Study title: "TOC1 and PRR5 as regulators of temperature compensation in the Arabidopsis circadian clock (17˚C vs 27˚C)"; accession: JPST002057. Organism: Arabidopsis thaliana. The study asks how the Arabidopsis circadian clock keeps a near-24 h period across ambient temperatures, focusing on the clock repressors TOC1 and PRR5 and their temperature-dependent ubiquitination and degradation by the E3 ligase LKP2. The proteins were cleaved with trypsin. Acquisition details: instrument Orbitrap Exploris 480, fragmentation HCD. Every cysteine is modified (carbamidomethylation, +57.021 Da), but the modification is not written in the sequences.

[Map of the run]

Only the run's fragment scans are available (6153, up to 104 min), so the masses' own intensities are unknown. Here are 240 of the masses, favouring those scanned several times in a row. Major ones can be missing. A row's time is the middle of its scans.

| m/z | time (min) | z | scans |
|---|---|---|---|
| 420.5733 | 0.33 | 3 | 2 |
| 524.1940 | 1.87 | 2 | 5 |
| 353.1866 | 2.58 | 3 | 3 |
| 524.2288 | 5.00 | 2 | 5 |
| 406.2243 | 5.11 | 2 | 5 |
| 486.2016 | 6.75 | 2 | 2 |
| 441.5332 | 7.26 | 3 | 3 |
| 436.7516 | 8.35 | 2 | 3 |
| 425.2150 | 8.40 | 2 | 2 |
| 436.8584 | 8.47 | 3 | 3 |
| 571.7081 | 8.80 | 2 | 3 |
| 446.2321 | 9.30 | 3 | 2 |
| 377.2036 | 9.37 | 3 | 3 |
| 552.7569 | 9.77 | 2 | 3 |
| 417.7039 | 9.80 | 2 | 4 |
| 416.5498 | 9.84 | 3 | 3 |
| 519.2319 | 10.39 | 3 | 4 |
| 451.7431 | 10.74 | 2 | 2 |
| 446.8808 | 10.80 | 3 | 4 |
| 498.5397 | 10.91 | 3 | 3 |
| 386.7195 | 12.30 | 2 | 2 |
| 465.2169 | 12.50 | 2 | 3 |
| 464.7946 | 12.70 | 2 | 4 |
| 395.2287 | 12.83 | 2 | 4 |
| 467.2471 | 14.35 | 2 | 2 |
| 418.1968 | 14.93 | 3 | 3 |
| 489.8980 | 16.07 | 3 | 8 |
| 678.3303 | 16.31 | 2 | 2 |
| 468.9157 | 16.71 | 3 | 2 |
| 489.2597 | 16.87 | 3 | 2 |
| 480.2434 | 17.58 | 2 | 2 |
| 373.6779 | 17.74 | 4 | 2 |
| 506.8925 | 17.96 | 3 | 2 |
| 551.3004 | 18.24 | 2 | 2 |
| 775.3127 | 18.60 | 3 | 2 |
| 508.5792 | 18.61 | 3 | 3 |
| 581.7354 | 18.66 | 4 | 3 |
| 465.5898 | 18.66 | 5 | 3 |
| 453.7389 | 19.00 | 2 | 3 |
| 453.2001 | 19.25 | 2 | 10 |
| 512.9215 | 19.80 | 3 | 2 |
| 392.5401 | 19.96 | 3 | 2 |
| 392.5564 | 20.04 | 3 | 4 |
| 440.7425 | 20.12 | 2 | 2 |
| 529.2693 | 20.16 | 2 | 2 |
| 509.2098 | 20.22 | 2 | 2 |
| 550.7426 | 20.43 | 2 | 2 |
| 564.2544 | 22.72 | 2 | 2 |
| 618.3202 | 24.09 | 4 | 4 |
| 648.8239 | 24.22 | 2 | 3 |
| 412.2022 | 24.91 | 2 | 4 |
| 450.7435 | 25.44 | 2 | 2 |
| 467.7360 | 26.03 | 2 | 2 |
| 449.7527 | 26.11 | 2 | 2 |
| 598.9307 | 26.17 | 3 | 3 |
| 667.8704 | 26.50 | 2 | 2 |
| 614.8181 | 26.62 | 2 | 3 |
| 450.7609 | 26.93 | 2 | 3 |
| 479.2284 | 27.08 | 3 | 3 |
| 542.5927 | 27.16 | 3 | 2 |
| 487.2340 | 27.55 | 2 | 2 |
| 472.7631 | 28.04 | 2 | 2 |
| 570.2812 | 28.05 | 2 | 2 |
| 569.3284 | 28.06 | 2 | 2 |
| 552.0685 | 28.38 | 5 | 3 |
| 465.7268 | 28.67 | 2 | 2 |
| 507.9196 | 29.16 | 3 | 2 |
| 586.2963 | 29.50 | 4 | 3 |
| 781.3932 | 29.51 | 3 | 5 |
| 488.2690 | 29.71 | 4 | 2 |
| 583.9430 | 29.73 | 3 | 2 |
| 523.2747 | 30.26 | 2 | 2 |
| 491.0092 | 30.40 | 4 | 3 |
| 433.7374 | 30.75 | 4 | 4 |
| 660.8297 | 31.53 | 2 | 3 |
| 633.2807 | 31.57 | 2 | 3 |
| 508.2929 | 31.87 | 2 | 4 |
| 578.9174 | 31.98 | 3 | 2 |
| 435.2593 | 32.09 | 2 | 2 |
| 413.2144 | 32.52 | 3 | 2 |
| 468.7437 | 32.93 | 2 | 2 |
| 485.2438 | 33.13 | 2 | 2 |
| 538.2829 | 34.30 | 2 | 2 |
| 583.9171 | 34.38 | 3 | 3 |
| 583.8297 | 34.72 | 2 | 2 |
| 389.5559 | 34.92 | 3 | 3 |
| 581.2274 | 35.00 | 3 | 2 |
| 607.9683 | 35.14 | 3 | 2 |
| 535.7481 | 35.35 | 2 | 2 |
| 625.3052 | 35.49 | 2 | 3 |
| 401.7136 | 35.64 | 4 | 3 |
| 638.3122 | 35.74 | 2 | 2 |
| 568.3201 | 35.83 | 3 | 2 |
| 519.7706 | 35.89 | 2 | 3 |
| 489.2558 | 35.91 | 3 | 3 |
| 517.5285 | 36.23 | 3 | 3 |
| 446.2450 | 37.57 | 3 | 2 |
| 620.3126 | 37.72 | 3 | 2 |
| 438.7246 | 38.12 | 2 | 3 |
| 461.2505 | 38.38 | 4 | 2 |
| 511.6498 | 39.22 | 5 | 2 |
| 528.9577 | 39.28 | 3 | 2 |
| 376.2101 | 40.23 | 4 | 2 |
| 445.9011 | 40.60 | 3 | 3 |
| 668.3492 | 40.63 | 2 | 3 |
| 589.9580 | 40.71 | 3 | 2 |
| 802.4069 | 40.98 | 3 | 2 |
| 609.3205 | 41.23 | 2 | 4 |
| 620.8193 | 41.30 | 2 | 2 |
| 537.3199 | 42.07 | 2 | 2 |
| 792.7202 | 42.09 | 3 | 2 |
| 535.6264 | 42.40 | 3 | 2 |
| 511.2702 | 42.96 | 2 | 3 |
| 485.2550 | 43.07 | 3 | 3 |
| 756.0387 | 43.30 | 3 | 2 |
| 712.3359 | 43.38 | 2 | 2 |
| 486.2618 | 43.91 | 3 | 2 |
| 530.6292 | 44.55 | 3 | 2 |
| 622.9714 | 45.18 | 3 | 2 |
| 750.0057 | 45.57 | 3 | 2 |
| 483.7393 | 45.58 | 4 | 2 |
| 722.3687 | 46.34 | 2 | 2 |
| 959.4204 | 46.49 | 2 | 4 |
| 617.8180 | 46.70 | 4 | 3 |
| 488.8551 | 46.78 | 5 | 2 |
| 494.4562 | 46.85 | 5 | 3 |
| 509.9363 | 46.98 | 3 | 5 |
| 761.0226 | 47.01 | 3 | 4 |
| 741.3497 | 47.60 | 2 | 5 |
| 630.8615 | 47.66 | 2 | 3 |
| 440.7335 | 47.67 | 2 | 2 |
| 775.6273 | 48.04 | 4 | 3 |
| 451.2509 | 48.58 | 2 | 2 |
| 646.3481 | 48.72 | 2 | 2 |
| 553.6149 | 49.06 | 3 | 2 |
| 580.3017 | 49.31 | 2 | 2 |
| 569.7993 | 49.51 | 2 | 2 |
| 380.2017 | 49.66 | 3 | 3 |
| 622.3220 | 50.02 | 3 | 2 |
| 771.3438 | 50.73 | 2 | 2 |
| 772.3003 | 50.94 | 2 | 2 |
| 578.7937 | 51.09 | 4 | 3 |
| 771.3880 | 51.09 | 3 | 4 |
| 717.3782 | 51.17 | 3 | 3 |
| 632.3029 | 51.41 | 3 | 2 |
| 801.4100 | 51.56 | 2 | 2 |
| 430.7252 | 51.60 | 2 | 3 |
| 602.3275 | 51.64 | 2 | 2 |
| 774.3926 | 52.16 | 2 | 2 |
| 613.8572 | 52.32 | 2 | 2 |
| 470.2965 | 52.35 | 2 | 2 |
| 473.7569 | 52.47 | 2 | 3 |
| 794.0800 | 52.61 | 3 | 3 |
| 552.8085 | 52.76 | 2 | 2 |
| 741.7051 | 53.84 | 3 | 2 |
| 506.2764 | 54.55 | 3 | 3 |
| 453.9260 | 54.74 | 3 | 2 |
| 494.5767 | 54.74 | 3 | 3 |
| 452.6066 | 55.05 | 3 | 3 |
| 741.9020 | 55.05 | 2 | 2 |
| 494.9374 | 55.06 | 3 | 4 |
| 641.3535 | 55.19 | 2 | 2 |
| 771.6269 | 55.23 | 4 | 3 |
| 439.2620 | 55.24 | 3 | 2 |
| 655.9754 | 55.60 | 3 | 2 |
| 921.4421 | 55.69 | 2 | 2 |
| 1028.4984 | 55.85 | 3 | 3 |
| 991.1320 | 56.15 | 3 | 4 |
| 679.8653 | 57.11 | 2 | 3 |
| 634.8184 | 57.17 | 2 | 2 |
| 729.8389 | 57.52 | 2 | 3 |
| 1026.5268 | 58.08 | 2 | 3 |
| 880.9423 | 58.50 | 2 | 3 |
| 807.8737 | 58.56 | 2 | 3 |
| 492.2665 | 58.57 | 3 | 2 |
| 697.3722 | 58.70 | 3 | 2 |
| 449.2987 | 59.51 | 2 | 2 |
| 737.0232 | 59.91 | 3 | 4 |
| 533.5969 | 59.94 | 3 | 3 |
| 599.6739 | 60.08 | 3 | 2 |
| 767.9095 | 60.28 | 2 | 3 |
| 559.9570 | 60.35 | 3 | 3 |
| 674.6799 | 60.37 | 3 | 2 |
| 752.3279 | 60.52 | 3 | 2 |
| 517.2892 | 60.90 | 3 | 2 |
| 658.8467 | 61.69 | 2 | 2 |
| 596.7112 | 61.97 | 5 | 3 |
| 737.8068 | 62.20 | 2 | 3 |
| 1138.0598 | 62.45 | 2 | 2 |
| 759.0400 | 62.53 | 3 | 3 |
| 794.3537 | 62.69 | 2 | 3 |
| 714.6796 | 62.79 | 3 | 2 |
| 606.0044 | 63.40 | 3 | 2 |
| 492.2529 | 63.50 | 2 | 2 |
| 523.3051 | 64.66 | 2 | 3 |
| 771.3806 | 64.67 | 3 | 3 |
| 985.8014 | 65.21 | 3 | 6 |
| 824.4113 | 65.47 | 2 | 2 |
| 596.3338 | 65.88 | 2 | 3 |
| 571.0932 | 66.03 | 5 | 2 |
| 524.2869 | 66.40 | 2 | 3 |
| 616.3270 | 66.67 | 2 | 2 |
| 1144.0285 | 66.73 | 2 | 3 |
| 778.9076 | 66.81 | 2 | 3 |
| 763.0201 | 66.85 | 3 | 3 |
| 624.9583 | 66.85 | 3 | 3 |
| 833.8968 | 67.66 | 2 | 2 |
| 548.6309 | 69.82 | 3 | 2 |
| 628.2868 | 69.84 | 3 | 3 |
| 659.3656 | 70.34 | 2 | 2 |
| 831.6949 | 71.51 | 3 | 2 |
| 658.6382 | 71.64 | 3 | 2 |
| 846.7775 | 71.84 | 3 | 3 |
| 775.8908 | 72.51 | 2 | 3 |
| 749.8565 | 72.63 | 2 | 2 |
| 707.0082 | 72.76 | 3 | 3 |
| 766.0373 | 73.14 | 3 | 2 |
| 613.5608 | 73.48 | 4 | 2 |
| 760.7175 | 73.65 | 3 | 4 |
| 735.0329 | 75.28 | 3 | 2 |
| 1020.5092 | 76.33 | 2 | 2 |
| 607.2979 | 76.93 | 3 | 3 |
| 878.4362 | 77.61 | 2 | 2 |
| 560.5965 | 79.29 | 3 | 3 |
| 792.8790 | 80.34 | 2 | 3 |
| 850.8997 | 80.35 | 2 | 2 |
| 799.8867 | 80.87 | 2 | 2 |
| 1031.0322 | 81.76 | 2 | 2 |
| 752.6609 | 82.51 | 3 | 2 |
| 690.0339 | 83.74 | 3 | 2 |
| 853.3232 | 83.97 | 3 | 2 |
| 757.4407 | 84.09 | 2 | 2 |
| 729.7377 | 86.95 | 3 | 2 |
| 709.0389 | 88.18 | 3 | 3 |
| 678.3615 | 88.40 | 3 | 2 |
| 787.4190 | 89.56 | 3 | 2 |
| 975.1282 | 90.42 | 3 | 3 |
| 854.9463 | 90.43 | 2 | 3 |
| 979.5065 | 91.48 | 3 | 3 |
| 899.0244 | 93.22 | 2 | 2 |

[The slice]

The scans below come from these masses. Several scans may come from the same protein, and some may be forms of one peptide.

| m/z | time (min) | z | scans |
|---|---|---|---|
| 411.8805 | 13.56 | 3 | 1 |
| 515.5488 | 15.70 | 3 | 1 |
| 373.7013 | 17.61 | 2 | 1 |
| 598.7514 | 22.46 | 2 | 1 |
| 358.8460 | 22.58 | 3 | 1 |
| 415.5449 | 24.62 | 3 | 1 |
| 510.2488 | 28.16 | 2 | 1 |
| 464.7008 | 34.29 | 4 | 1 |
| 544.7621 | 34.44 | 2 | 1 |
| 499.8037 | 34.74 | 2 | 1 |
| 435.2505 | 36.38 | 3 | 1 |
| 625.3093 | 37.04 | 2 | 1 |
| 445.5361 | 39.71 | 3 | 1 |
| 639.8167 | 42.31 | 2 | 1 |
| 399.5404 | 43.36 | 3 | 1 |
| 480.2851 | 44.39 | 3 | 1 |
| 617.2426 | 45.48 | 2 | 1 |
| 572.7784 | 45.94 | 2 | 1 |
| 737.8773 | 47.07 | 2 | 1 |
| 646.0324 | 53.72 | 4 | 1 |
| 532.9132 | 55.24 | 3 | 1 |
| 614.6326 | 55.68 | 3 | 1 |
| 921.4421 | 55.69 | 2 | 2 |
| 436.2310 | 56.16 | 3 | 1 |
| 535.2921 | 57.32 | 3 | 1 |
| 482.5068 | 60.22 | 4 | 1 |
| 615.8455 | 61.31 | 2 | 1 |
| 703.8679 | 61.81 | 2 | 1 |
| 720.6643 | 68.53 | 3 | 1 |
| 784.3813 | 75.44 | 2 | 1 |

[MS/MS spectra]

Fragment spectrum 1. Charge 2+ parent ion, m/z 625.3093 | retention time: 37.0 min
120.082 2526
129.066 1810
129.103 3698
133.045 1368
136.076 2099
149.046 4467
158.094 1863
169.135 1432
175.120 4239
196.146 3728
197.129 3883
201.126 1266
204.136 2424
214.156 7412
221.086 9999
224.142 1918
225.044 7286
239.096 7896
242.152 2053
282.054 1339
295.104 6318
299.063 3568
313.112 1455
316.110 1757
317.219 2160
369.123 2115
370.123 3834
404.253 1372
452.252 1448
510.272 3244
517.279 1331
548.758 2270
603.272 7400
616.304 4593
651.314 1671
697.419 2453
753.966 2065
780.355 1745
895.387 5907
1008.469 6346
Proposed peptide: QIIDESCSLGK, probability 0.99
From: Protein EXORDIUM (EXO, Q9ZPE7)
Ions assigned:
120.082 2526 ?
129.066 1810 ?
129.103 3698 y1-H2O
133.045 1368 Imm-C(cam)
136.076 2099 ?
149.046 4467 ?
158.094 1863 ?
169.135 1432 ?
175.120 4239 ?
196.146 3728 ?
197.129 3883 ?
201.126 1266 ?
204.136 2424 y2
214.156 7412 a2
221.086 9999 ?
224.142 1918 b2-H2O
225.044 7286 ?
239.096 7896 ?
242.152 2053 b2
282.054 1339 ?
295.104 6318 ?
299.063 3568 ?
313.112 1455 ?
316.110 1757 ?
317.219 2160 y3
369.123 2115 ?
370.123 3834 ?
404.253 1372 y4
452.252 1448 b4-H2O
510.272 3244 ?
517.279 1331 ?
548.758 2270 ?
603.272 7400 ?
616.304 4593 prec-H2O^2+
651.314 1671 y6
697.419 2453 ?
753.966 2065 ?
780.355 1745 y7
895.387 5907 y8
1008.469 6346 y9

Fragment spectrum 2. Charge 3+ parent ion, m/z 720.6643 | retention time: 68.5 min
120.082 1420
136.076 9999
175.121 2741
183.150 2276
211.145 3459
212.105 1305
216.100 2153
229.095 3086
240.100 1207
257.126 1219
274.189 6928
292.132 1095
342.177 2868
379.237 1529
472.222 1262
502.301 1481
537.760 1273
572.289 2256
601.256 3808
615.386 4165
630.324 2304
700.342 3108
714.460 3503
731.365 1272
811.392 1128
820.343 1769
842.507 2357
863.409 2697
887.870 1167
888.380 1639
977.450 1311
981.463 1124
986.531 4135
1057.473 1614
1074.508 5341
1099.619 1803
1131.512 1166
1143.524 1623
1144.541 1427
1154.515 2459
Proposed peptide: no peptide assigned

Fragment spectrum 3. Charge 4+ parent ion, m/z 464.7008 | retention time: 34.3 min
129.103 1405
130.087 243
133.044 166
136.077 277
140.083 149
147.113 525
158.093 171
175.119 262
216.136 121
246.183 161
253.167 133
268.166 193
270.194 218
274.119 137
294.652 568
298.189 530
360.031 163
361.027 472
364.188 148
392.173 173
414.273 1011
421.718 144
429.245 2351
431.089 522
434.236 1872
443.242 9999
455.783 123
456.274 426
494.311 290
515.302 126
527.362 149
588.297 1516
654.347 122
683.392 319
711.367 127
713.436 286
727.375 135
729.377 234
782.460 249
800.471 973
Proposed peptide: unknown
Several fragments fit a peptide of similar m/z: KSWIPAVK [z=2] - y1 (147.11), b2 (216.14), y2 (246.18), y4 (414.27), b4 (515.30), b6 (683.39), y6 (713.44), b7 (782.46), y7 (800.47)

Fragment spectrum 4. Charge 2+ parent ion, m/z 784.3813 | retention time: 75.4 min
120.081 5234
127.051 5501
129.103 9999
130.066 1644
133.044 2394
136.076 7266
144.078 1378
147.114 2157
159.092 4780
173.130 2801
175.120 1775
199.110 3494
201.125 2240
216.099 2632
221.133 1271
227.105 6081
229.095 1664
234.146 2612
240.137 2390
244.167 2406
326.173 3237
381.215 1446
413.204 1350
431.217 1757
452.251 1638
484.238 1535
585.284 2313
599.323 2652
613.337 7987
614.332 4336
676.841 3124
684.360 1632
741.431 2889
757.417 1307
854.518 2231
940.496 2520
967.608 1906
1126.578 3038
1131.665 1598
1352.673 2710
Proposed peptide: TNPEWNQVFAFSK, probability 0.99
From: FT-interacting protein 1 (FTIP1, Q9FL59)
Ions assigned:
120.081 5234 Imm-F
127.051 5501 ?
129.103 9999 y1-H2O
130.066 1644 ?
133.044 2394 ?
136.076 7266 ?
144.078 1378 ?
147.114 2157 y1
159.092 4780 Imm-W
173.130 2801 ?
175.120 1775 ?
199.110 3494 ?
201.125 2240 ?
216.099 2632 b2
221.133 1271 ?
227.105 6081 ?
229.095 1664 ?
234.146 2612 y2
240.137 2390 ?
244.167 2406 ?
326.173 3237 ?
381.215 1446 y3
413.204 1350 ?
431.217 1757 ?
452.251 1638 y4
484.238 1535 ?
585.284 2313 ?
599.323 2652 y5
613.337 7987 ?
614.332 4336 ?
676.841 3124 y11^2+
684.360 1632 ?
741.431 2889 ?
757.417 1307 ?
854.518 2231 ?
940.496 2520 y8
967.608 1906 ?
1126.578 3038 y9
1131.665 1598 ?
1352.673 2710 y11

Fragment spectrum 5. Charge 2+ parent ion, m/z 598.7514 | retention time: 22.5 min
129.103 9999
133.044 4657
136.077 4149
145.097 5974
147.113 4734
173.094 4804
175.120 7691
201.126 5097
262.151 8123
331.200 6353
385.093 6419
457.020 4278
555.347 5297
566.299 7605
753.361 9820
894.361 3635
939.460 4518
Proposed peptide: SLPMEM[Oxidation]DDSR, probability 0.55; else SLPM[Oxidation]EMDDSR, probability 0.35
Too few site-determining ions to place the modification firmly.
From: 60S ribosomal export protein NMD3 (AT9943_LOCUS6298, A0A7G2EB84)
Ions assigned for the leading candidate:
129.103 9999 ?
133.044 4657 ?
136.077 4149 ?
145.097 5974 ?
147.113 4734 ?
173.094 4804 ?
175.120 7691 y1
201.126 5097 b2
262.151 8123 y2
331.200 6353 ?
385.093 6419 ?
457.020 4278 ?
555.347 5297 ?
566.299 7605 ?
753.361 9820 ?
894.361 3635 ?
939.460 4518 ?

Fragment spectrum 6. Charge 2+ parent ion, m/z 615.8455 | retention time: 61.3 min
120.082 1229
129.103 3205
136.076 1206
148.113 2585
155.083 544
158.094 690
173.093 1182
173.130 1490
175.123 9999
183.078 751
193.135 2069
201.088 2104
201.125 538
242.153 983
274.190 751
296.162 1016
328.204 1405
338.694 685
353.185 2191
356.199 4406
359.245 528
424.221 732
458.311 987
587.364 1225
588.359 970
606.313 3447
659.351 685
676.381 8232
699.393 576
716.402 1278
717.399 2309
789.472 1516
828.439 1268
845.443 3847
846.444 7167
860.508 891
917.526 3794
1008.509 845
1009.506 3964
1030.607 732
Proposed peptide: EALGALPLYQR, probability 0.99
From: Cytochrome b-c1 complex subunit 7-1, mitochondrial (QCR7-1, Q9SUU5) (or a close relative)
Ions assigned:
120.082 1229 ?
129.103 3205 ?
136.076 1206 Imm-Y
148.113 2585 ?
155.083 544 ?
158.094 690 y1-NH3
173.093 1182 a2
173.130 1490 ?
175.123 9999 ?
183.078 751 b2-H2O
193.135 2069 ?
201.088 2104 b2
201.125 538 ?
242.153 983 int. ALG
274.190 751 ?
296.162 1016 b3-H2O
328.204 1405 ?
338.694 685 y5^2+
353.185 2191 b4-H2O
356.199 4406 ?
359.245 528 ?
424.221 732 b5-H2O
458.311 987 ?
587.364 1225 ?
588.359 970 ?
606.313 3447 ?
659.351 685 y5-NH3
676.381 8232 y5
699.393 576 ?
716.402 1278 ?
717.399 2309 ?
789.472 1516 y6
828.439 1268 ?
845.443 3847 ?
846.444 7167 ?
860.508 891 y7
917.526 3794 y8
1008.509 845 ?
1009.506 3964 ?
1030.607 732 y9

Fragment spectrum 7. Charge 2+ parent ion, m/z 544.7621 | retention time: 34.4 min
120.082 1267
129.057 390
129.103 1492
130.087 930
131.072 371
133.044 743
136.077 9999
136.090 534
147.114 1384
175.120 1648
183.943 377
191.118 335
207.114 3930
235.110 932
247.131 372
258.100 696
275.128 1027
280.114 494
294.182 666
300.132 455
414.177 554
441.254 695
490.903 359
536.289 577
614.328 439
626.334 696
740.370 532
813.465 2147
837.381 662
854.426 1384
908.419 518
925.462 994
Proposed peptide: YANNNAFFK, probability 0.99
From: Peroxidase 57 (PER57, Q43729)
Ions assigned:
120.082 1267 Imm-F
129.057 390 ?
129.103 1492 y1-H2O
130.087 930 y1-NH3
131.072 371 ?
133.044 743 ?
136.077 9999 Imm-Y
136.090 534 ?
147.114 1384 y1
175.120 1648 ?
183.943 377 ?
191.118 335 ?
207.114 3930 a2
235.110 932 b2
247.131 372 ?
258.100 696 ?
275.128 1027 ?
280.114 494 ?
294.182 666 y2
300.132 455 int. ANN
414.177 554 int. ANNN
441.254 695 y3
490.903 359 ?
536.289 577 ?
614.328 439 ?
626.334 696 y5
740.370 532 y6
813.465 2147 ?
837.381 662 ?
854.426 1384 y7
908.419 518 ?
925.462 994 y8

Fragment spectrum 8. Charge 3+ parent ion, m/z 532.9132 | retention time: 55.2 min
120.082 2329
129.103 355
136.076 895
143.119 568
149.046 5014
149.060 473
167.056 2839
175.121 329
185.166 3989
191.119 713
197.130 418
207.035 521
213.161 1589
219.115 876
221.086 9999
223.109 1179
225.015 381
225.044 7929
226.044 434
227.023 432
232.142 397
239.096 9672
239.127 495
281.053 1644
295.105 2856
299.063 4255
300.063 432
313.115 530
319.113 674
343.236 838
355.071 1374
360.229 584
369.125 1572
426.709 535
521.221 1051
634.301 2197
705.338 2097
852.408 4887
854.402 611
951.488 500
Proposed peptide: not identified

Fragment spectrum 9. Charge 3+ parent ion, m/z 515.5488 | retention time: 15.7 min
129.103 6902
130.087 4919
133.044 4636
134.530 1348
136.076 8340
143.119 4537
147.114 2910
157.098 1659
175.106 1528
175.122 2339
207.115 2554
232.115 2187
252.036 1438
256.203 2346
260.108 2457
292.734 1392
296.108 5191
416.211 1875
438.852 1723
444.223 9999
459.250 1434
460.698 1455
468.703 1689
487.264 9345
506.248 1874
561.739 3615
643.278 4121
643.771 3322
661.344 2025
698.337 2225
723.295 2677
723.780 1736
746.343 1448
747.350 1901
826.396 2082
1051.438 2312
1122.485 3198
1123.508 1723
Proposed peptide: VCYADCDRPTCK, probability 0.99
From: At5g54370 (MDK4.20, Q9FG54)
Ions assigned:
129.103 6902 y1-H2O
130.087 4919 y1-NH3
133.044 4636 Imm-C(cam)
134.530 1348 ?
136.076 8340 Imm-Y
143.119 4537 ?
147.114 2910 y1
157.098 1659 ?
175.106 1528 ?
175.122 2339 ?
207.115 2554 ?
232.115 2187 a2
252.036 1438 ?
256.203 2346 ?
260.108 2457 b2
292.734 1392 ?
296.108 5191 ?
416.211 1875 ?
438.852 1723 ?
444.223 9999 ?
459.250 1434 ?
460.698 1455 ?
468.703 1689 y7^2+
487.264 9345 ?
506.248 1874 ?
561.739 3615 y9^2+
643.278 4121 y10^2+
643.771 3322 ?
661.344 2025 y5
698.337 2225 ?
723.295 2677 y11^2+
723.780 1736 ?
746.343 1448 ?
747.350 1901 ?
826.396 2082 ?
1051.438 2312 y8
1122.485 3198 y9
1123.508 1723 ?

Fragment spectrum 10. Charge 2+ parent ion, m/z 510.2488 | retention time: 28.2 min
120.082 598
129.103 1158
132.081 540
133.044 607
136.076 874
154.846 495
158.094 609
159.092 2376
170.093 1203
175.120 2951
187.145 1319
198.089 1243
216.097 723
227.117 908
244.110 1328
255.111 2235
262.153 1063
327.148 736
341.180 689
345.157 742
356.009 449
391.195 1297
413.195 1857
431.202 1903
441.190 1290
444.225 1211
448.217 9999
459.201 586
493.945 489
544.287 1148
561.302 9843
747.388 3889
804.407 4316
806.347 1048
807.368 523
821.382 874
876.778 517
Proposed peptide: GGTGWIGSER, probability 0.99
From: FT-interacting protein 1 (FTIP1, Q9FL59)
Ions assigned:
120.082 598 ?
129.103 1158 ?
132.081 540 ?
133.044 607 ?
136.076 874 ?
154.846 495 ?
158.094 609 y1-NH3
159.092 2376 Imm-W
170.093 1203 ?
175.120 2951 y1
187.145 1319 ?
198.089 1243 b3-H2O
216.097 723 b3
227.117 908 ?
244.110 1328 int. GW
255.111 2235 b4-H2O
262.153 1063 ?
327.148 736 int. TGW-H2O
341.180 689 ?
345.157 742 int. TGW
356.009 449 ?
391.195 1297 y3
413.195 1857 ?
431.202 1903 ?
441.190 1290 b5-H2O
444.225 1211 y8-H2O^2+
448.217 9999 y4
459.201 586 b5
493.945 489 ?
544.287 1148 ?
561.302 9843 y5
747.388 3889 y6
804.407 4316 y7
806.347 1048 ?
807.368 523 ?
821.382 874 ?
876.778 517 ?

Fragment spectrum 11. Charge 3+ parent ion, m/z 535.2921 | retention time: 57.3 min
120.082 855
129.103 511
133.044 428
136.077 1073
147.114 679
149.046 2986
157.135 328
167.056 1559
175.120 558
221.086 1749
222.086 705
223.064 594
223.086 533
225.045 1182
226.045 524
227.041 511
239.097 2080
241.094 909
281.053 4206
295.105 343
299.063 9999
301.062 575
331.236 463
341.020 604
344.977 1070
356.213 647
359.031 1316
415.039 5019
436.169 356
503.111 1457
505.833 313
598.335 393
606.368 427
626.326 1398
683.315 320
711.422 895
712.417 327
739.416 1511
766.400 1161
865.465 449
Proposed peptide: IDRPSGIVCFQIAK, probability 0.90
From: 26S proteasome non-ATPase regulatory subunit 12 homolog A (RPN5A, Q9FIB6)
Ions assigned:
120.082 855 Imm-F
129.103 511 y1-H2O
133.044 428 Imm-C(cam)
136.077 1073 ?
147.114 679 y1
149.046 2986 ?
157.135 328 ?
167.056 1559 ?
175.120 558 ?
221.086 1749 ?
222.086 705 ?
223.064 594 ?
223.086 533 ?
225.045 1182 ?
226.045 524 ?
227.041 511 ?
239.097 2080 ?
241.094 909 ?
281.053 4206 ?
295.105 343 ?
299.063 9999 ?
301.062 575 ?
331.236 463 y3
341.020 604 ?
344.977 1070 ?
356.213 647 ?
359.031 1316 ?
415.039 5019 ?
436.169 356 ?
503.111 1457 ?
505.833 313 ?
598.335 393 a6
606.368 427 y5
626.326 1398 b6
683.315 320 ?
711.422 895 a7
712.417 327 ?
739.416 1511 b7
766.400 1161 y6
865.465 449 y7

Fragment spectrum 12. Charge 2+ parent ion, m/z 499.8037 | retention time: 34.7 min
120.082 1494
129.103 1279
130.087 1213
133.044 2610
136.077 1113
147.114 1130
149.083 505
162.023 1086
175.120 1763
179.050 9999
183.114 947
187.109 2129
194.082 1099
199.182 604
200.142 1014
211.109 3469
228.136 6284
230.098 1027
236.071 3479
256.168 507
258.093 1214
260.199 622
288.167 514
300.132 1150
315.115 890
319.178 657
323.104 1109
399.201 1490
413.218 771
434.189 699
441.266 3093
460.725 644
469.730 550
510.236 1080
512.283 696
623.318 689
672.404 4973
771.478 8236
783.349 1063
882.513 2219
Proposed peptide: VQVGNQILK, probability 0.99
From: FT-interacting protein 1 (FTIP1, Q9FL59)
Ions assigned:
120.082 1494 ?
129.103 1279 y1-H2O
130.087 1213 y1-NH3
133.044 2610 ?
136.077 1113 ?
147.114 1130 y1
149.083 505 ?
162.023 1086 ?
175.120 1763 ?
179.050 9999 ?
183.114 947 ?
187.109 2129 ?
194.082 1099 ?
199.182 604 ?
200.142 1014 a2
211.109 3469 b2-NH3
228.136 6284 b2
230.098 1027 ?
236.071 3479 ?
256.168 507 ?
258.093 1214 ?
260.199 622 y2
288.167 514 ?
300.132 1150 int. GNQ
315.115 890 ?
319.178 657 ?
323.104 1109 ?
399.201 1490 int. QVGN
413.218 771 int. GNQI
434.189 699 ?
441.266 3093 ?
460.725 644 ?
469.730 550 ?
510.236 1080 ?
512.283 696 ?
623.318 689 ?
672.404 4973 y6
771.478 8236 y7
783.349 1063 ?
882.513 2219 y8-NH3

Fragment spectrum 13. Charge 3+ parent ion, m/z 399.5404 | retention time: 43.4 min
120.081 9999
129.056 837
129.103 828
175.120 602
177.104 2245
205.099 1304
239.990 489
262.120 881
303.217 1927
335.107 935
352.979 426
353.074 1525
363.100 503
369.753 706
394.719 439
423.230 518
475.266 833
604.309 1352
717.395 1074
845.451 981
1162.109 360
Proposed peptide: FGFGALEGDKR, probability 0.99
From: FT-interacting protein 1 (FTIP1, Q9FL59)
Ions assigned:
120.081 9999 Imm-F
129.056 837 ?
129.103 828 ?
175.120 602 y1
177.104 2245 a2
205.099 1304 b2
239.990 489 ?
262.120 881 int. GFG
303.217 1927 y2
335.107 935 ?
352.979 426 ?
353.074 1525 ?
363.100 503 ?
369.753 706 ?
394.719 439 y7^2+
423.230 518 y8^2+
475.266 833 y4
604.309 1352 y5
717.395 1074 y6
845.451 981 y8
1162.109 360 ?

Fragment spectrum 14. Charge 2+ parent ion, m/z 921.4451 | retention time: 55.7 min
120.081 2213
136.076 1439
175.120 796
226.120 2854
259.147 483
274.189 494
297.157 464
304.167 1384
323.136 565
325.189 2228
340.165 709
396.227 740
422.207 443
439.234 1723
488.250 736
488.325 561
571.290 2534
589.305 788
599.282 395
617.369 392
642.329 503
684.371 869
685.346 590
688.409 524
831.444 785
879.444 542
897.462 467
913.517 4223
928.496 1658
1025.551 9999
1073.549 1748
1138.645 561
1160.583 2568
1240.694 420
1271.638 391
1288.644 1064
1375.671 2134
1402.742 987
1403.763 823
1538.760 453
Proposed peptide: VGFYSQSCPQAETIVR, probability 0.99
From: Peroxidase 57 (PER57, Q43729)
Ions assigned:
120.081 2213 Imm-F
136.076 1439 Imm-Y
175.120 796 y1
226.120 2854 ?
259.147 483 ?
274.189 494 y2
297.157 464 int. PQA
304.167 1384 b3
323.136 565 ?
325.189 2228 ?
340.165 709 ?
396.227 740 ?
422.207 443 ?
439.234 1723 ?
488.250 736 ?
488.325 561 y4
571.290 2534 ?
589.305 788 ?
599.282 395 ?
617.369 392 y5
642.329 503 ?
684.371 869 ?
685.346 590 ?
688.409 524 y6
831.444 785 ?
879.444 542 ?
897.462 467 ?
913.517 4223 y8
928.496 1658 ?
1025.551 9999 ?
1073.549 1748 y9
1138.645 561 ?
1160.583 2568 y10
1240.694 420 ?
1271.638 391 ?
1288.644 1064 y11
1375.671 2134 y12
1402.742 987 ?
1403.763 823 ?
1538.760 453 ?

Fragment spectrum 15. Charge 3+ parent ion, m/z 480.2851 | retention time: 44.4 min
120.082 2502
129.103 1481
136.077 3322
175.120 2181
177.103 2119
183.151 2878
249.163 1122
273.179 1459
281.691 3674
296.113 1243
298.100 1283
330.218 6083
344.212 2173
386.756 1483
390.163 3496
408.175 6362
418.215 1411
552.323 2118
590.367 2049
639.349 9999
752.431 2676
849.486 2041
Proposed peptide: KKGYIPLSTYLR, probability 0.99
From: Large ribosomal subunit protein eL21z/eL21y (RPL21A, Q43291) (or a close relative)
Ions assigned:
120.082 2502 ?
129.103 1481 b2^2+
136.077 3322 Imm-Y
175.120 2181 y1
177.103 2119 ?
183.151 2878 ?
249.163 1122 ?
273.179 1459 ?
281.691 3674 ?
296.113 1243 ?
298.100 1283 ?
330.218 6083 ?
344.212 2173 b6^2+
386.756 1483 ?
390.163 3496 ?
408.175 6362 ?
418.215 1411 ?
552.323 2118 y4
590.367 2049 b5
639.349 9999 y5
752.431 2676 y6
849.486 2041 y7

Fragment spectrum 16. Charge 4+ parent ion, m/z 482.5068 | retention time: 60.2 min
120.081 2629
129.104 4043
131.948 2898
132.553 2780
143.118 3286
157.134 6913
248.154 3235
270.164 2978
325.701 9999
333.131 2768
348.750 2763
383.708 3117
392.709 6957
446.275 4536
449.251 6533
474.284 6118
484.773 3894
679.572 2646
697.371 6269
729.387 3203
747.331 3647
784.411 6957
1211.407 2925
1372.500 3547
Proposed peptide: MGLSDKDIVALSGGHTLGR, probability 0.90
From: L-ascorbate peroxidase 3 (APX3, Q42564)
Ions assigned:
120.081 2629 ?
129.104 4043 ?
131.948 2898 ?
132.553 2780 ?
143.118 3286 ?
157.134 6913 ?
248.154 3235 ?
270.164 2978 ?
325.701 9999 ?
333.131 2768 ?
348.750 2763 ?
383.708 3117 y8-H2O^2+
392.709 6957 y8^2+
446.275 4536 y4
449.251 6533 y9^2+
474.284 6118 ?
484.773 3894 y10^2+
679.572 2646 ?
697.371 6269 y7
729.387 3203 ?
747.331 3647 ?
784.411 6957 y8
1211.407 2925 ?
1372.500 3547 ?

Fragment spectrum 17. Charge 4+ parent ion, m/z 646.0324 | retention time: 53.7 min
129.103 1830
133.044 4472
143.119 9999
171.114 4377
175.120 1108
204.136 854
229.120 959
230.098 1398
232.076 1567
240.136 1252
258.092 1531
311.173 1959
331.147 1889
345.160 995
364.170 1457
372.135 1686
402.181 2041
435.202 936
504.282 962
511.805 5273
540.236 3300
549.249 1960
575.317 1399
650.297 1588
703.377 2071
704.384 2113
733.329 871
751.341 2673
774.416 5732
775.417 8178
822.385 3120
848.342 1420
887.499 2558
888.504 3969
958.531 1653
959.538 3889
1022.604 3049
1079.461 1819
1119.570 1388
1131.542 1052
Proposed peptide: GLLDSEDCKLPCNPCATTNACGK, probability 0.90
Ions assigned:
129.103 1830 y1-H2O
133.044 4472 Imm-C(cam)
143.119 9999 a2
171.114 4377 b2
175.120 1108 ?
204.136 854 y2
229.120 959 ?
230.098 1398 ?
232.076 1567 ?
240.136 1252 ?
258.092 1531 ?
311.173 1959 ?
331.147 1889 ?
345.160 995 ?
364.170 1457 y3
372.135 1686 int. PCN
402.181 2041 ?
435.202 936 y4
504.282 962 ?
511.805 5273 ?
540.236 3300 y10^2+
549.249 1960 y5
575.317 1399 ?
650.297 1588 y6
703.377 2071 ?
704.384 2113 ?
733.329 871 y7-H2O
751.341 2673 y7
774.416 5732 ?
775.417 8178 ?
822.385 3120 y8
848.342 1420 ?
887.499 2558 ?
888.504 3969 ?
958.531 1653 ?
959.538 3889 ?
1022.604 3049 ?
1079.461 1819 y10
1119.570 1388 ?
1131.542 1052 b10
Looks chimeric with: GLCAIAQAESLR [z=2] - y1 (175.12), b3 (331.15), b4 (402.18), y4 (504.28), y5 (575.32), y6 (703.38), y7 (774.42), y8 (887.50)

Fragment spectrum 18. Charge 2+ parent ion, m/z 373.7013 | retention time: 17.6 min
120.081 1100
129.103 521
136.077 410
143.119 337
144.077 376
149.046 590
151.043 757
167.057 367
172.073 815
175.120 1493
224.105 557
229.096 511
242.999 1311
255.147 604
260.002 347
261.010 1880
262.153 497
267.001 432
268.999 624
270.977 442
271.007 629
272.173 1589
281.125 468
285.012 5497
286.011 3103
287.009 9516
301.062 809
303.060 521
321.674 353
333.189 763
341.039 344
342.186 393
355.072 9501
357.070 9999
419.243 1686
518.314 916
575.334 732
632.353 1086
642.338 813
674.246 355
Proposed peptide: NGGVFPR, probability 0.99
From: Large ribosomal subunit protein eL6z (RPL6A, Q9FZ76) (or a close relative)
Ions assigned:
120.081 1100 Imm-F
129.103 521 ?
136.077 410 ?
143.119 337 ?
144.077 376 a2
149.046 590 ?
151.043 757 ?
167.057 367 ?
172.073 815 b2
175.120 1493 y1
224.105 557 ?
229.096 511 b3
242.999 1311 ?
255.147 604 y2-NH3
260.002 347 ?
261.010 1880 ?
262.153 497 ?
267.001 432 ?
268.999 624 ?
270.977 442 ?
271.007 629 ?
272.173 1589 y2
281.125 468 ?
285.012 5497 ?
286.011 3103 ?
287.009 9516 ?
301.062 809 ?
303.060 521 ?
321.674 353 ?
333.189 763 ?
341.039 344 ?
342.186 393 ?
355.072 9501 ?
357.070 9999 ?
419.243 1686 y3
518.314 916 y4
575.334 732 y5
632.353 1086 y6
642.338 813 ?
674.246 355 ?

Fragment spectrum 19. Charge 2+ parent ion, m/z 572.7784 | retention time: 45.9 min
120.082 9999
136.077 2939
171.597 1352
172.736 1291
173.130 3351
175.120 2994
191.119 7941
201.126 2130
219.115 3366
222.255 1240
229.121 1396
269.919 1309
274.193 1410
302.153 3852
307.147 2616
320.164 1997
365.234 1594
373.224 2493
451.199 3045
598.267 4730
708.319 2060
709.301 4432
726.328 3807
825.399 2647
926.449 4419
Proposed peptide: AFTVQFGSCK, probability 0.99
From: Photosystem I reaction center subunit N, chloroplastic (PSAN, P49107)
Ions assigned:
120.082 9999 Imm-F
136.077 2939 ?
171.597 1352 ?
172.736 1291 ?
173.130 3351 int. TV-CO
175.120 2994 ?
191.119 7941 a2
201.126 2130 int. TV
219.115 3366 b2
222.255 1240 ?
229.121 1396 ?
269.919 1309 ?
274.193 1410 ?
302.153 3852 b3-H2O
307.147 2616 y2
320.164 1997 b3
365.234 1594 ?
373.224 2493 ?
451.199 3045 y4
598.267 4730 y5
708.319 2060 y6-H2O
709.301 4432 y6-NH3
726.328 3807 y6
825.399 2647 y7
926.449 4419 y8

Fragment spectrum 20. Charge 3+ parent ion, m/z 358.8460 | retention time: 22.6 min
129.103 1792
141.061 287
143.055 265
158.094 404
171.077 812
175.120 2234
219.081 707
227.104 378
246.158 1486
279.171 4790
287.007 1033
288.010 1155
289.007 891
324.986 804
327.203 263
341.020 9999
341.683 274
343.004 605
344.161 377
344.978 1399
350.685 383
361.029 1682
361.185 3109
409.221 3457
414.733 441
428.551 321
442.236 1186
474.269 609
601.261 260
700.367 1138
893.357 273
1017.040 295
Proposed peptide: DMKPELGER, probability 0.99
From: FT-interacting protein 1 (FTIP1, Q9FL59)
Ions assigned:
129.103 1792 ?
141.061 287 ?
143.055 265 ?
158.094 404 y1-NH3
171.077 812 ?
175.120 2234 y1
219.081 707 a2
227.104 378 ?
246.158 1486 ?
279.171 4790 ?
287.007 1033 ?
288.010 1155 ?
289.007 891 ?
324.986 804 ?
327.203 263 ?
341.020 9999 ?
341.683 274 y6-H2O^2+
343.004 605 ?
344.161 377 y3-NH3
344.978 1399 ?
350.685 383 y6^2+
361.029 1682 ?
361.185 3109 y3
409.221 3457 ?
414.733 441 y7^2+
428.551 321 ?
442.236 1186 ?
474.269 609 y4
601.261 260 b5
700.367 1138 y6
893.357 273 ?
1017.040 295 ?

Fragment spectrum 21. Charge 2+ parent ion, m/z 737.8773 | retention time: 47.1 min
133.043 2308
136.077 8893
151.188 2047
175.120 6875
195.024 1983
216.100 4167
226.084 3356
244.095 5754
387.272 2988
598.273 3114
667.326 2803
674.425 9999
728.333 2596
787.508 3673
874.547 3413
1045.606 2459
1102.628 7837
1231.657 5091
Proposed peptide: NEEGGNSISTVVLR, probability 0.99
From: T-complex protein 1 subunit theta (CCT8, Q94K05)
Ions assigned:
133.043 2308 ?
136.077 8893 ?
151.188 2047 ?
175.120 6875 y1
195.024 1983 ?
216.100 4167 a2
226.084 3356 b2-H2O
244.095 5754 b2
387.272 2988 y3
598.273 3114 ?
667.326 2803 ?
674.425 9999 y6
728.333 2596 ?
787.508 3673 y7
874.547 3413 y8
1045.606 2459 y10
1102.628 7837 y11
1231.657 5091 y12

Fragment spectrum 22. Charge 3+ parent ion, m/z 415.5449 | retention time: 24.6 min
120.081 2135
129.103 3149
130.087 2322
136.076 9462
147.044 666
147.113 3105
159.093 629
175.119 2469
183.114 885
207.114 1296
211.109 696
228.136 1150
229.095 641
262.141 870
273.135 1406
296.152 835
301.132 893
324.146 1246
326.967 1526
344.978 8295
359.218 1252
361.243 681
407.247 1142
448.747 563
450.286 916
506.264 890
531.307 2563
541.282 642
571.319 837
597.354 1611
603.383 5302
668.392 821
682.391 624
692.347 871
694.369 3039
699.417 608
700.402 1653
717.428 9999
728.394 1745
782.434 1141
Compared with scan 7, the neutral mass is about 156.10 Da heavier. Moved by the same mass: scan 7's y2 to 450.29 (y3 here), y3 to 597.35 (y4 here), y5 to 782.43 (y6 here).
Proposed peptide: YANNNAFFKR, probability 0.99
From: Peroxidase 57 (PER57, Q43729)
Ions assigned:
120.081 2135 Imm-F
129.103 3149 ?
130.087 2322 ?
136.076 9462 Imm-Y
147.044 666 ?
147.113 3105 ?
159.093 629 ?
175.119 2469 y1
183.114 885 ?
207.114 1296 a2
211.109 696 ?
228.136 1150 ?
229.095 641 ?
262.141 870 ?
273.135 1406 ?
296.152 835 ?
301.132 893 ?
324.146 1246 ?
326.967 1526 ?
344.978 8295 ?
359.218 1252 ?
361.243 681 ?
407.247 1142 ?
448.747 563 y7^2+
450.286 916 y3
506.264 890 ?
531.307 2563 ?
541.282 642 y9^2+
571.319 837 ?
597.354 1611 y4
603.383 5302 ?
668.392 821 y5
682.391 624 ?
692.347 871 ?
694.369 3039 ?
699.417 608 ?
700.402 1653 ?
717.428 9999 ?
728.394 1745 ?
782.434 1141 y6

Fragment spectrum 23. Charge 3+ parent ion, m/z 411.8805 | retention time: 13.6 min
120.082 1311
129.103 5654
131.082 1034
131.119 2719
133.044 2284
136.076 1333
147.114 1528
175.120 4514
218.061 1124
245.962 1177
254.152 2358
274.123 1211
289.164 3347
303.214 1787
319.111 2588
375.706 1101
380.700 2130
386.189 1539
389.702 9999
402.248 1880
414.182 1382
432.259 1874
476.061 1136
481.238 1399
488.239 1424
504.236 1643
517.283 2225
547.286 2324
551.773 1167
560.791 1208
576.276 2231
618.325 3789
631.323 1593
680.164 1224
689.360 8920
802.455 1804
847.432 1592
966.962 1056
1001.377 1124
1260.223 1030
Proposed peptide: ICGTIAADEKR, probability 0.99
From: Stearoyl-[acyl-carrier-protein] 9-desaturase 6, chloroplastic (S-ACP-DES6, Q84VY3) (or a close relative)
Ions assigned:
120.082 1311 ?
129.103 5654 ?
131.082 1034 ?
131.119 2719 ?
133.044 2284 Imm-C(cam)
136.076 1333 ?
147.114 1528 ?
175.120 4514 y1
218.061 1124 ?
245.962 1177 ?
254.152 2358 ?
274.123 1211 b2
289.164 3347 ?
303.214 1787 y2
319.111 2588 int. CGT
375.706 1101 ?
380.700 2130 ?
386.189 1539 ?
389.702 9999 ?
402.248 1880 ?
414.182 1382 b4-H2O
432.259 1874 y3
476.061 1136 ?
481.238 1399 ?
488.239 1424 ?
504.236 1643 ?
517.283 2225 ?
547.286 2324 y4
551.773 1167 y10-H2O^2+
560.791 1208 ?
576.276 2231 ?
618.325 3789 y5
631.323 1593 ?
680.164 1224 ?
689.360 8920 y6
802.455 1804 ?
847.432 1592 ?
966.962 1056 ?
1001.377 1124 ?
1260.223 1030 ?

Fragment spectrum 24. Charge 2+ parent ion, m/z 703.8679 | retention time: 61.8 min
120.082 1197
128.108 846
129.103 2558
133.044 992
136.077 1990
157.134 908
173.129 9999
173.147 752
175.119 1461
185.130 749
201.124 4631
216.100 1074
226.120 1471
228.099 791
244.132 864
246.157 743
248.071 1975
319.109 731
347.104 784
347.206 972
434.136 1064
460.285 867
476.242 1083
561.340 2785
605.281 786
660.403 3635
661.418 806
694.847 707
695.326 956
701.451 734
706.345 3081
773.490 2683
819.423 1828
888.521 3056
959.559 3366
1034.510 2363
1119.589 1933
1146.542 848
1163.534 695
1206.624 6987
Proposed peptide: TVSCADIVTLATR, probability 0.99
From: Peroxidase 57 (PER57, Q43729) (or a close relative)
Ions assigned:
120.082 1197 ?
128.108 846 ?
129.103 2558 ?
133.044 992 Imm-C(cam)
136.077 1990 ?
157.134 908 int. LA-CO
173.129 9999 a2
173.147 752 ?
175.119 1461 y1
185.130 749 int. LA
201.124 4631 b2
216.100 1074 ?
226.120 1471 ?
228.099 791 ?
244.132 864 ?
246.157 743 ?
248.071 1975 int. SC
319.109 731 int. SCA
347.104 784 int. CAD
347.206 972 y3
434.136 1064 int. SCAD
460.285 867 y4
476.242 1083 ?
561.340 2785 y5
605.281 786 ?
660.403 3635 y6
661.418 806 ?
694.847 707 ?
695.326 956 ?
701.451 734 ?
706.345 3081 ?
773.490 2683 y7
819.423 1828 ?
888.521 3056 y8
959.559 3366 y9
1034.510 2363 ?
1119.589 1933 y10
1146.542 848 ?
1163.534 695 ?
1206.624 6987 y11

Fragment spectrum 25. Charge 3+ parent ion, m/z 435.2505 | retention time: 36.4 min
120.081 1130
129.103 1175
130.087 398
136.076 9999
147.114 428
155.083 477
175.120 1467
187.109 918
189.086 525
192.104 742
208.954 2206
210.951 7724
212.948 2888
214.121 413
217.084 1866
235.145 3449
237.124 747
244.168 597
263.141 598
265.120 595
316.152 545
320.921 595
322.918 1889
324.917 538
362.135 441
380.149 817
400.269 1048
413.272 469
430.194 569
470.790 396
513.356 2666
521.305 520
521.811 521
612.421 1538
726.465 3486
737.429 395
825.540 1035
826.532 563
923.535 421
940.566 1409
Proposed peptide: VYTDVNVIRPK, probability 0.99
From: Casein kinase II subunit alpha-2 (CKA2, Q08466)
Ions assigned:
120.081 1130 ?
129.103 1175 y1-H2O
130.087 398 y1-NH3
136.076 9999 Imm-Y
147.114 428 y1
155.083 477 ?
175.120 1467 ?
187.109 918 ?
189.086 525 ?
192.104 742 ?
208.954 2206 ?
210.951 7724 ?
212.948 2888 ?
214.121 413 int. VN
217.084 1866 int. TD
235.145 3449 a2
237.124 747 int. YT-CO
244.168 597 y2
263.141 598 b2
265.120 595 int. YT
316.152 545 int. TDV
320.921 595 ?
322.918 1889 ?
324.917 538 ?
362.135 441 int. YTD-H2O
380.149 817 int. YTD
400.269 1048 y3
413.272 469 y7^2+
430.194 569 int. TDVN
470.790 396 y8^2+
513.356 2666 y4
521.305 520 y9^2+
521.811 521 y9^2+ iso1
612.421 1538 y5
726.465 3486 y6
737.429 395 ?
825.540 1035 y7
826.532 563 ?
923.535 421 y8-NH3
940.566 1409 y8

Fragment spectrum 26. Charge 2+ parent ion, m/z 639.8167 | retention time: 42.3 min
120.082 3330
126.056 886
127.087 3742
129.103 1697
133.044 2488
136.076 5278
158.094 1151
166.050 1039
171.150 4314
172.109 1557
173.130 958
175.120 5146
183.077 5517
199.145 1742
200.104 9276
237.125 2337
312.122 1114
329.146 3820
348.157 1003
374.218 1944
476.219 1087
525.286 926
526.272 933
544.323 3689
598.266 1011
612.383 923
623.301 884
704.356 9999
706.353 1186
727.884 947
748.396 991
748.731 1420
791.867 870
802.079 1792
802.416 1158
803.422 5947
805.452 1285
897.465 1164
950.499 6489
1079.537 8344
Proposed peptide: AQEFVCGLAQR, probability 0.99
From: Stearoyl-[acyl-carrier-protein] 9-desaturase 6, chloroplastic (S-ACP-DES6, Q84VY3)
Ions assigned:
120.082 3330 Imm-F
126.056 886 ?
127.087 3742 ?
129.103 1697 ?
133.044 2488 Imm-C(cam)
136.076 5278 ?
158.094 1151 y1-NH3
166.050 1039 ?
171.150 4314 ?
172.109 1557 a2
173.130 958 ?
175.120 5146 y1
183.077 5517 b2-NH3
199.145 1742 ?
200.104 9276 b2
237.125 2337 ?
312.122 1114 b3-NH3
329.146 3820 b3
348.157 1003 ?
374.218 1944 y3
476.219 1087 b4
525.286 926 ?
526.272 933 ?
544.323 3689 y5
598.266 1011 ?
612.383 923 ?
623.301 884 ?
704.356 9999 y6
706.353 1186 ?
727.884 947 ?
748.396 991 ?
748.731 1420 ?
791.867 870 ?
802.079 1792 ?
802.416 1158 ?
803.422 5947 y7
805.452 1285 ?
897.465 1164 ?
950.499 6489 y8
1079.537 8344 y9

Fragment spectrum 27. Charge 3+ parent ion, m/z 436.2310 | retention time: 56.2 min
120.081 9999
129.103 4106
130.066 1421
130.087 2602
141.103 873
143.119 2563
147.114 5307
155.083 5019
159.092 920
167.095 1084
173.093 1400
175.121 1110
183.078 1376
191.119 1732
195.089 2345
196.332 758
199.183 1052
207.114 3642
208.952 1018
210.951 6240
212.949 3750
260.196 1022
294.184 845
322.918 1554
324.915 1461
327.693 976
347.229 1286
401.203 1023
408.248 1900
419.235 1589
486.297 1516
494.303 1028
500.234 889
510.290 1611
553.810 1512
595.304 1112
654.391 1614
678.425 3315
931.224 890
Proposed peptide: EASFGHAIFSIK, probability 0.99
From: Purple acid phosphatase 10 (PAP10, Q9SIV9)
Ions assigned:
120.081 9999 Imm-F
129.103 4106 y1-H2O
130.066 1421 ?
130.087 2602 y1-NH3
141.103 873 ?
143.119 2563 ?
147.114 5307 y1
155.083 5019 ?
159.092 920 ?
167.095 1084 ?
173.093 1400 a2
175.121 1110 ?
183.078 1376 b2-H2O
191.119 1732 ?
195.089 2345 ?
196.332 758 ?
199.183 1052 ?
207.114 3642 ?
208.952 1018 ?
210.951 6240 ?
212.949 3750 ?
260.196 1022 y2
294.184 845 ?
322.918 1554 ?
324.915 1461 ?
327.693 976 ?
347.229 1286 y3
401.203 1023 ?
408.248 1900 y7^2+
419.235 1589 int. AIFS
486.297 1516 ?
494.303 1028 y4
500.234 889 ?
510.290 1611 y9^2+
553.810 1512 y10^2+
595.304 1112 ?
654.391 1614 ?
678.425 3315 y6
931.224 890 ?

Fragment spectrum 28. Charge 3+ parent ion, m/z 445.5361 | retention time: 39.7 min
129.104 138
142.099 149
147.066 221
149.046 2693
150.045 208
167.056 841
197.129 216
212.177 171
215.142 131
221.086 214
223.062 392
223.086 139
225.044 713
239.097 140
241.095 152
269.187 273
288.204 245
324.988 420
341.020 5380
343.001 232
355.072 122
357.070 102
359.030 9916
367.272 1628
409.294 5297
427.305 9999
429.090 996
Proposed peptide: no confident match

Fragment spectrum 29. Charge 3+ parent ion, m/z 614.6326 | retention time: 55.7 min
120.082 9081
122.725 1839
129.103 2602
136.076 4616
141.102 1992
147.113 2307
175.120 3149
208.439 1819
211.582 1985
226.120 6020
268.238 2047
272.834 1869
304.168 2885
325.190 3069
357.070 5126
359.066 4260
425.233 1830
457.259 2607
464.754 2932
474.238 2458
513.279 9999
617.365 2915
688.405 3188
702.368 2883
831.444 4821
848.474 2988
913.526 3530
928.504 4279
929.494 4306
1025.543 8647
Same neutral mass as scan 14, in a different charge state and at about the same time. Recurring here: scan 14's b3, y1, y5 and y6.
Proposed peptide: VGFYSQSCPQAETIVR, probability 0.90
From: Peroxidase 57 (PER57, Q43729)
Ions assigned:
120.082 9081 Imm-F
122.725 1839 ?
129.103 2602 a2
136.076 4616 Imm-Y
141.102 1992 ?
147.113 2307 ?
175.120 3149 y1
208.439 1819 ?
211.582 1985 ?
226.120 6020 ?
268.238 2047 ?
272.834 1869 ?
304.168 2885 b3
325.190 3069 ?
357.070 5126 ?
359.066 4260 ?
425.233 1830 ?
457.259 2607 y8^2+
464.754 2932 ?
474.238 2458 ?
513.279 9999 ?
617.365 2915 y5
688.405 3188 y6
702.368 2883 ?
831.444 4821 ?
848.474 2988 ?
913.526 3530 ?
928.504 4279 ?
929.494 4306 ?
1025.543 8647 ?

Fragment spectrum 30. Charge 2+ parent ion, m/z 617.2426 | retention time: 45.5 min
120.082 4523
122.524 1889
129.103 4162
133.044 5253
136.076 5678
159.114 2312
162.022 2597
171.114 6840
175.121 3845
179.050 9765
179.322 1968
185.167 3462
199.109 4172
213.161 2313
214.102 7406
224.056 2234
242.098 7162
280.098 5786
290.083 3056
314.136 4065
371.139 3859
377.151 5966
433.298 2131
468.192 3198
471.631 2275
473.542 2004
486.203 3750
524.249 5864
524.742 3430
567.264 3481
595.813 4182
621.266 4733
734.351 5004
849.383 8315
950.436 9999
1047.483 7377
Proposed peptide: none found

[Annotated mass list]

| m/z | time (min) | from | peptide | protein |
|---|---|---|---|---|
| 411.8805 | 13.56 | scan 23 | ICGTIAADEKR | S-ACP-DES6 (or a close relative) |
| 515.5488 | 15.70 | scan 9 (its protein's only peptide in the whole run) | VCYADCDRPTCK | MDK4.20 (rests on one peptide) |
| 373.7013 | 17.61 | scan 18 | NGGVFPR | RPL6A (or a close relative) |
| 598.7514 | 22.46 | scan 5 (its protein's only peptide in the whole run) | SLPMEM[Oxidation]DDSR (site uncertain) | 60S ribosomal export protein NMD3 (A0A7G2EB84) (rests on one peptide) |
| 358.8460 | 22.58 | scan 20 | DMKPELGER | FTIP1 |
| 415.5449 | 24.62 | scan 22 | YANNNAFFKR | PER57 |
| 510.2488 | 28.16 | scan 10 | GGTGWIGSER | FTIP1 |
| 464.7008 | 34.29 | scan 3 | unlabelled | - |
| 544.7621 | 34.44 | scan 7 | YANNNAFFK | PER57 |
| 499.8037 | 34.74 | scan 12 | VQVGNQILK | FTIP1 |
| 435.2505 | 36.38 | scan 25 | VYTDVNVIRPK | CKA2 |
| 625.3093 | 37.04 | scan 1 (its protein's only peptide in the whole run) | QIIDESCSLGK | EXO (rests on one peptide) |
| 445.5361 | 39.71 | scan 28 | unlabelled | - |
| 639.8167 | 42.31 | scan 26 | AQEFVCGLAQR | S-ACP-DES6 |
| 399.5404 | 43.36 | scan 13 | FGFGALEGDKR | FTIP1 |
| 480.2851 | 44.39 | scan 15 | KKGYIPLSTYLR | RPL21A (or a close relative) |
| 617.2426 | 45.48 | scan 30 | unlabelled | - |
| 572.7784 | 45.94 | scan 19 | AFTVQFGSCK | PSAN |
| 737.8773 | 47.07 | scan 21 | NEEGGNSISTVVLR | CCT8 |
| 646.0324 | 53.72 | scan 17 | GLLDSEDCKLPCNPCATTNACGK | - |
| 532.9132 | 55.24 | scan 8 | unlabelled | - |
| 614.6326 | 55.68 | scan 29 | VGFYSQSCPQAETIVR | PER57 |
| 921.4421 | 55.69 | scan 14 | VGFYSQSCPQAETIVR | PER57 |
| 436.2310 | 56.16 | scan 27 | EASFGHAIFSIK | PAP10 |
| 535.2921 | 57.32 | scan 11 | IDRPSGIVCFQIAK | RPN5A |
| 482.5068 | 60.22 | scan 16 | MGLSDKDIVALSGGHTLGR | APX3 |
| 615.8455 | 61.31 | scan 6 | EALGALPLYQR | QCR7-1 (or a close relative) |
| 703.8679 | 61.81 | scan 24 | TVSCADIVTLATR | PER57 (or a close relative) |
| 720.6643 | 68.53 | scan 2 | unlabelled | - |
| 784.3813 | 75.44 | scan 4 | TNPEWNQVFAFSK | FTIP1 |

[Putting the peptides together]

- Scans 4, 10, 12, 13 and 20: 5 peptides of FT-interacting protein 1 (FTIP1, Q9FL59). These scans cover residues 17-25, 33-42, 97-109, 244-252 and 326-336 of its 794 residues.
- Scans 7, 14, 22, 24 and 29: 4 peptides of Peroxidase 57 (PER57, Q43729). These scans cover residues 26-41, 112-124 and 274-283 of its 313 residues. 1 of the peptides could also come from a close relative.
- Scans 23 and 26: 2 peptides of Stearoyl-[acyl-carrier-protein] 9-desaturase 6, chloroplastic (S-ACP-DES6, Q84VY3). These scans cover residues 246-256 and 348-358 of its 391 residues. 1 of the peptides could also come from a close relative.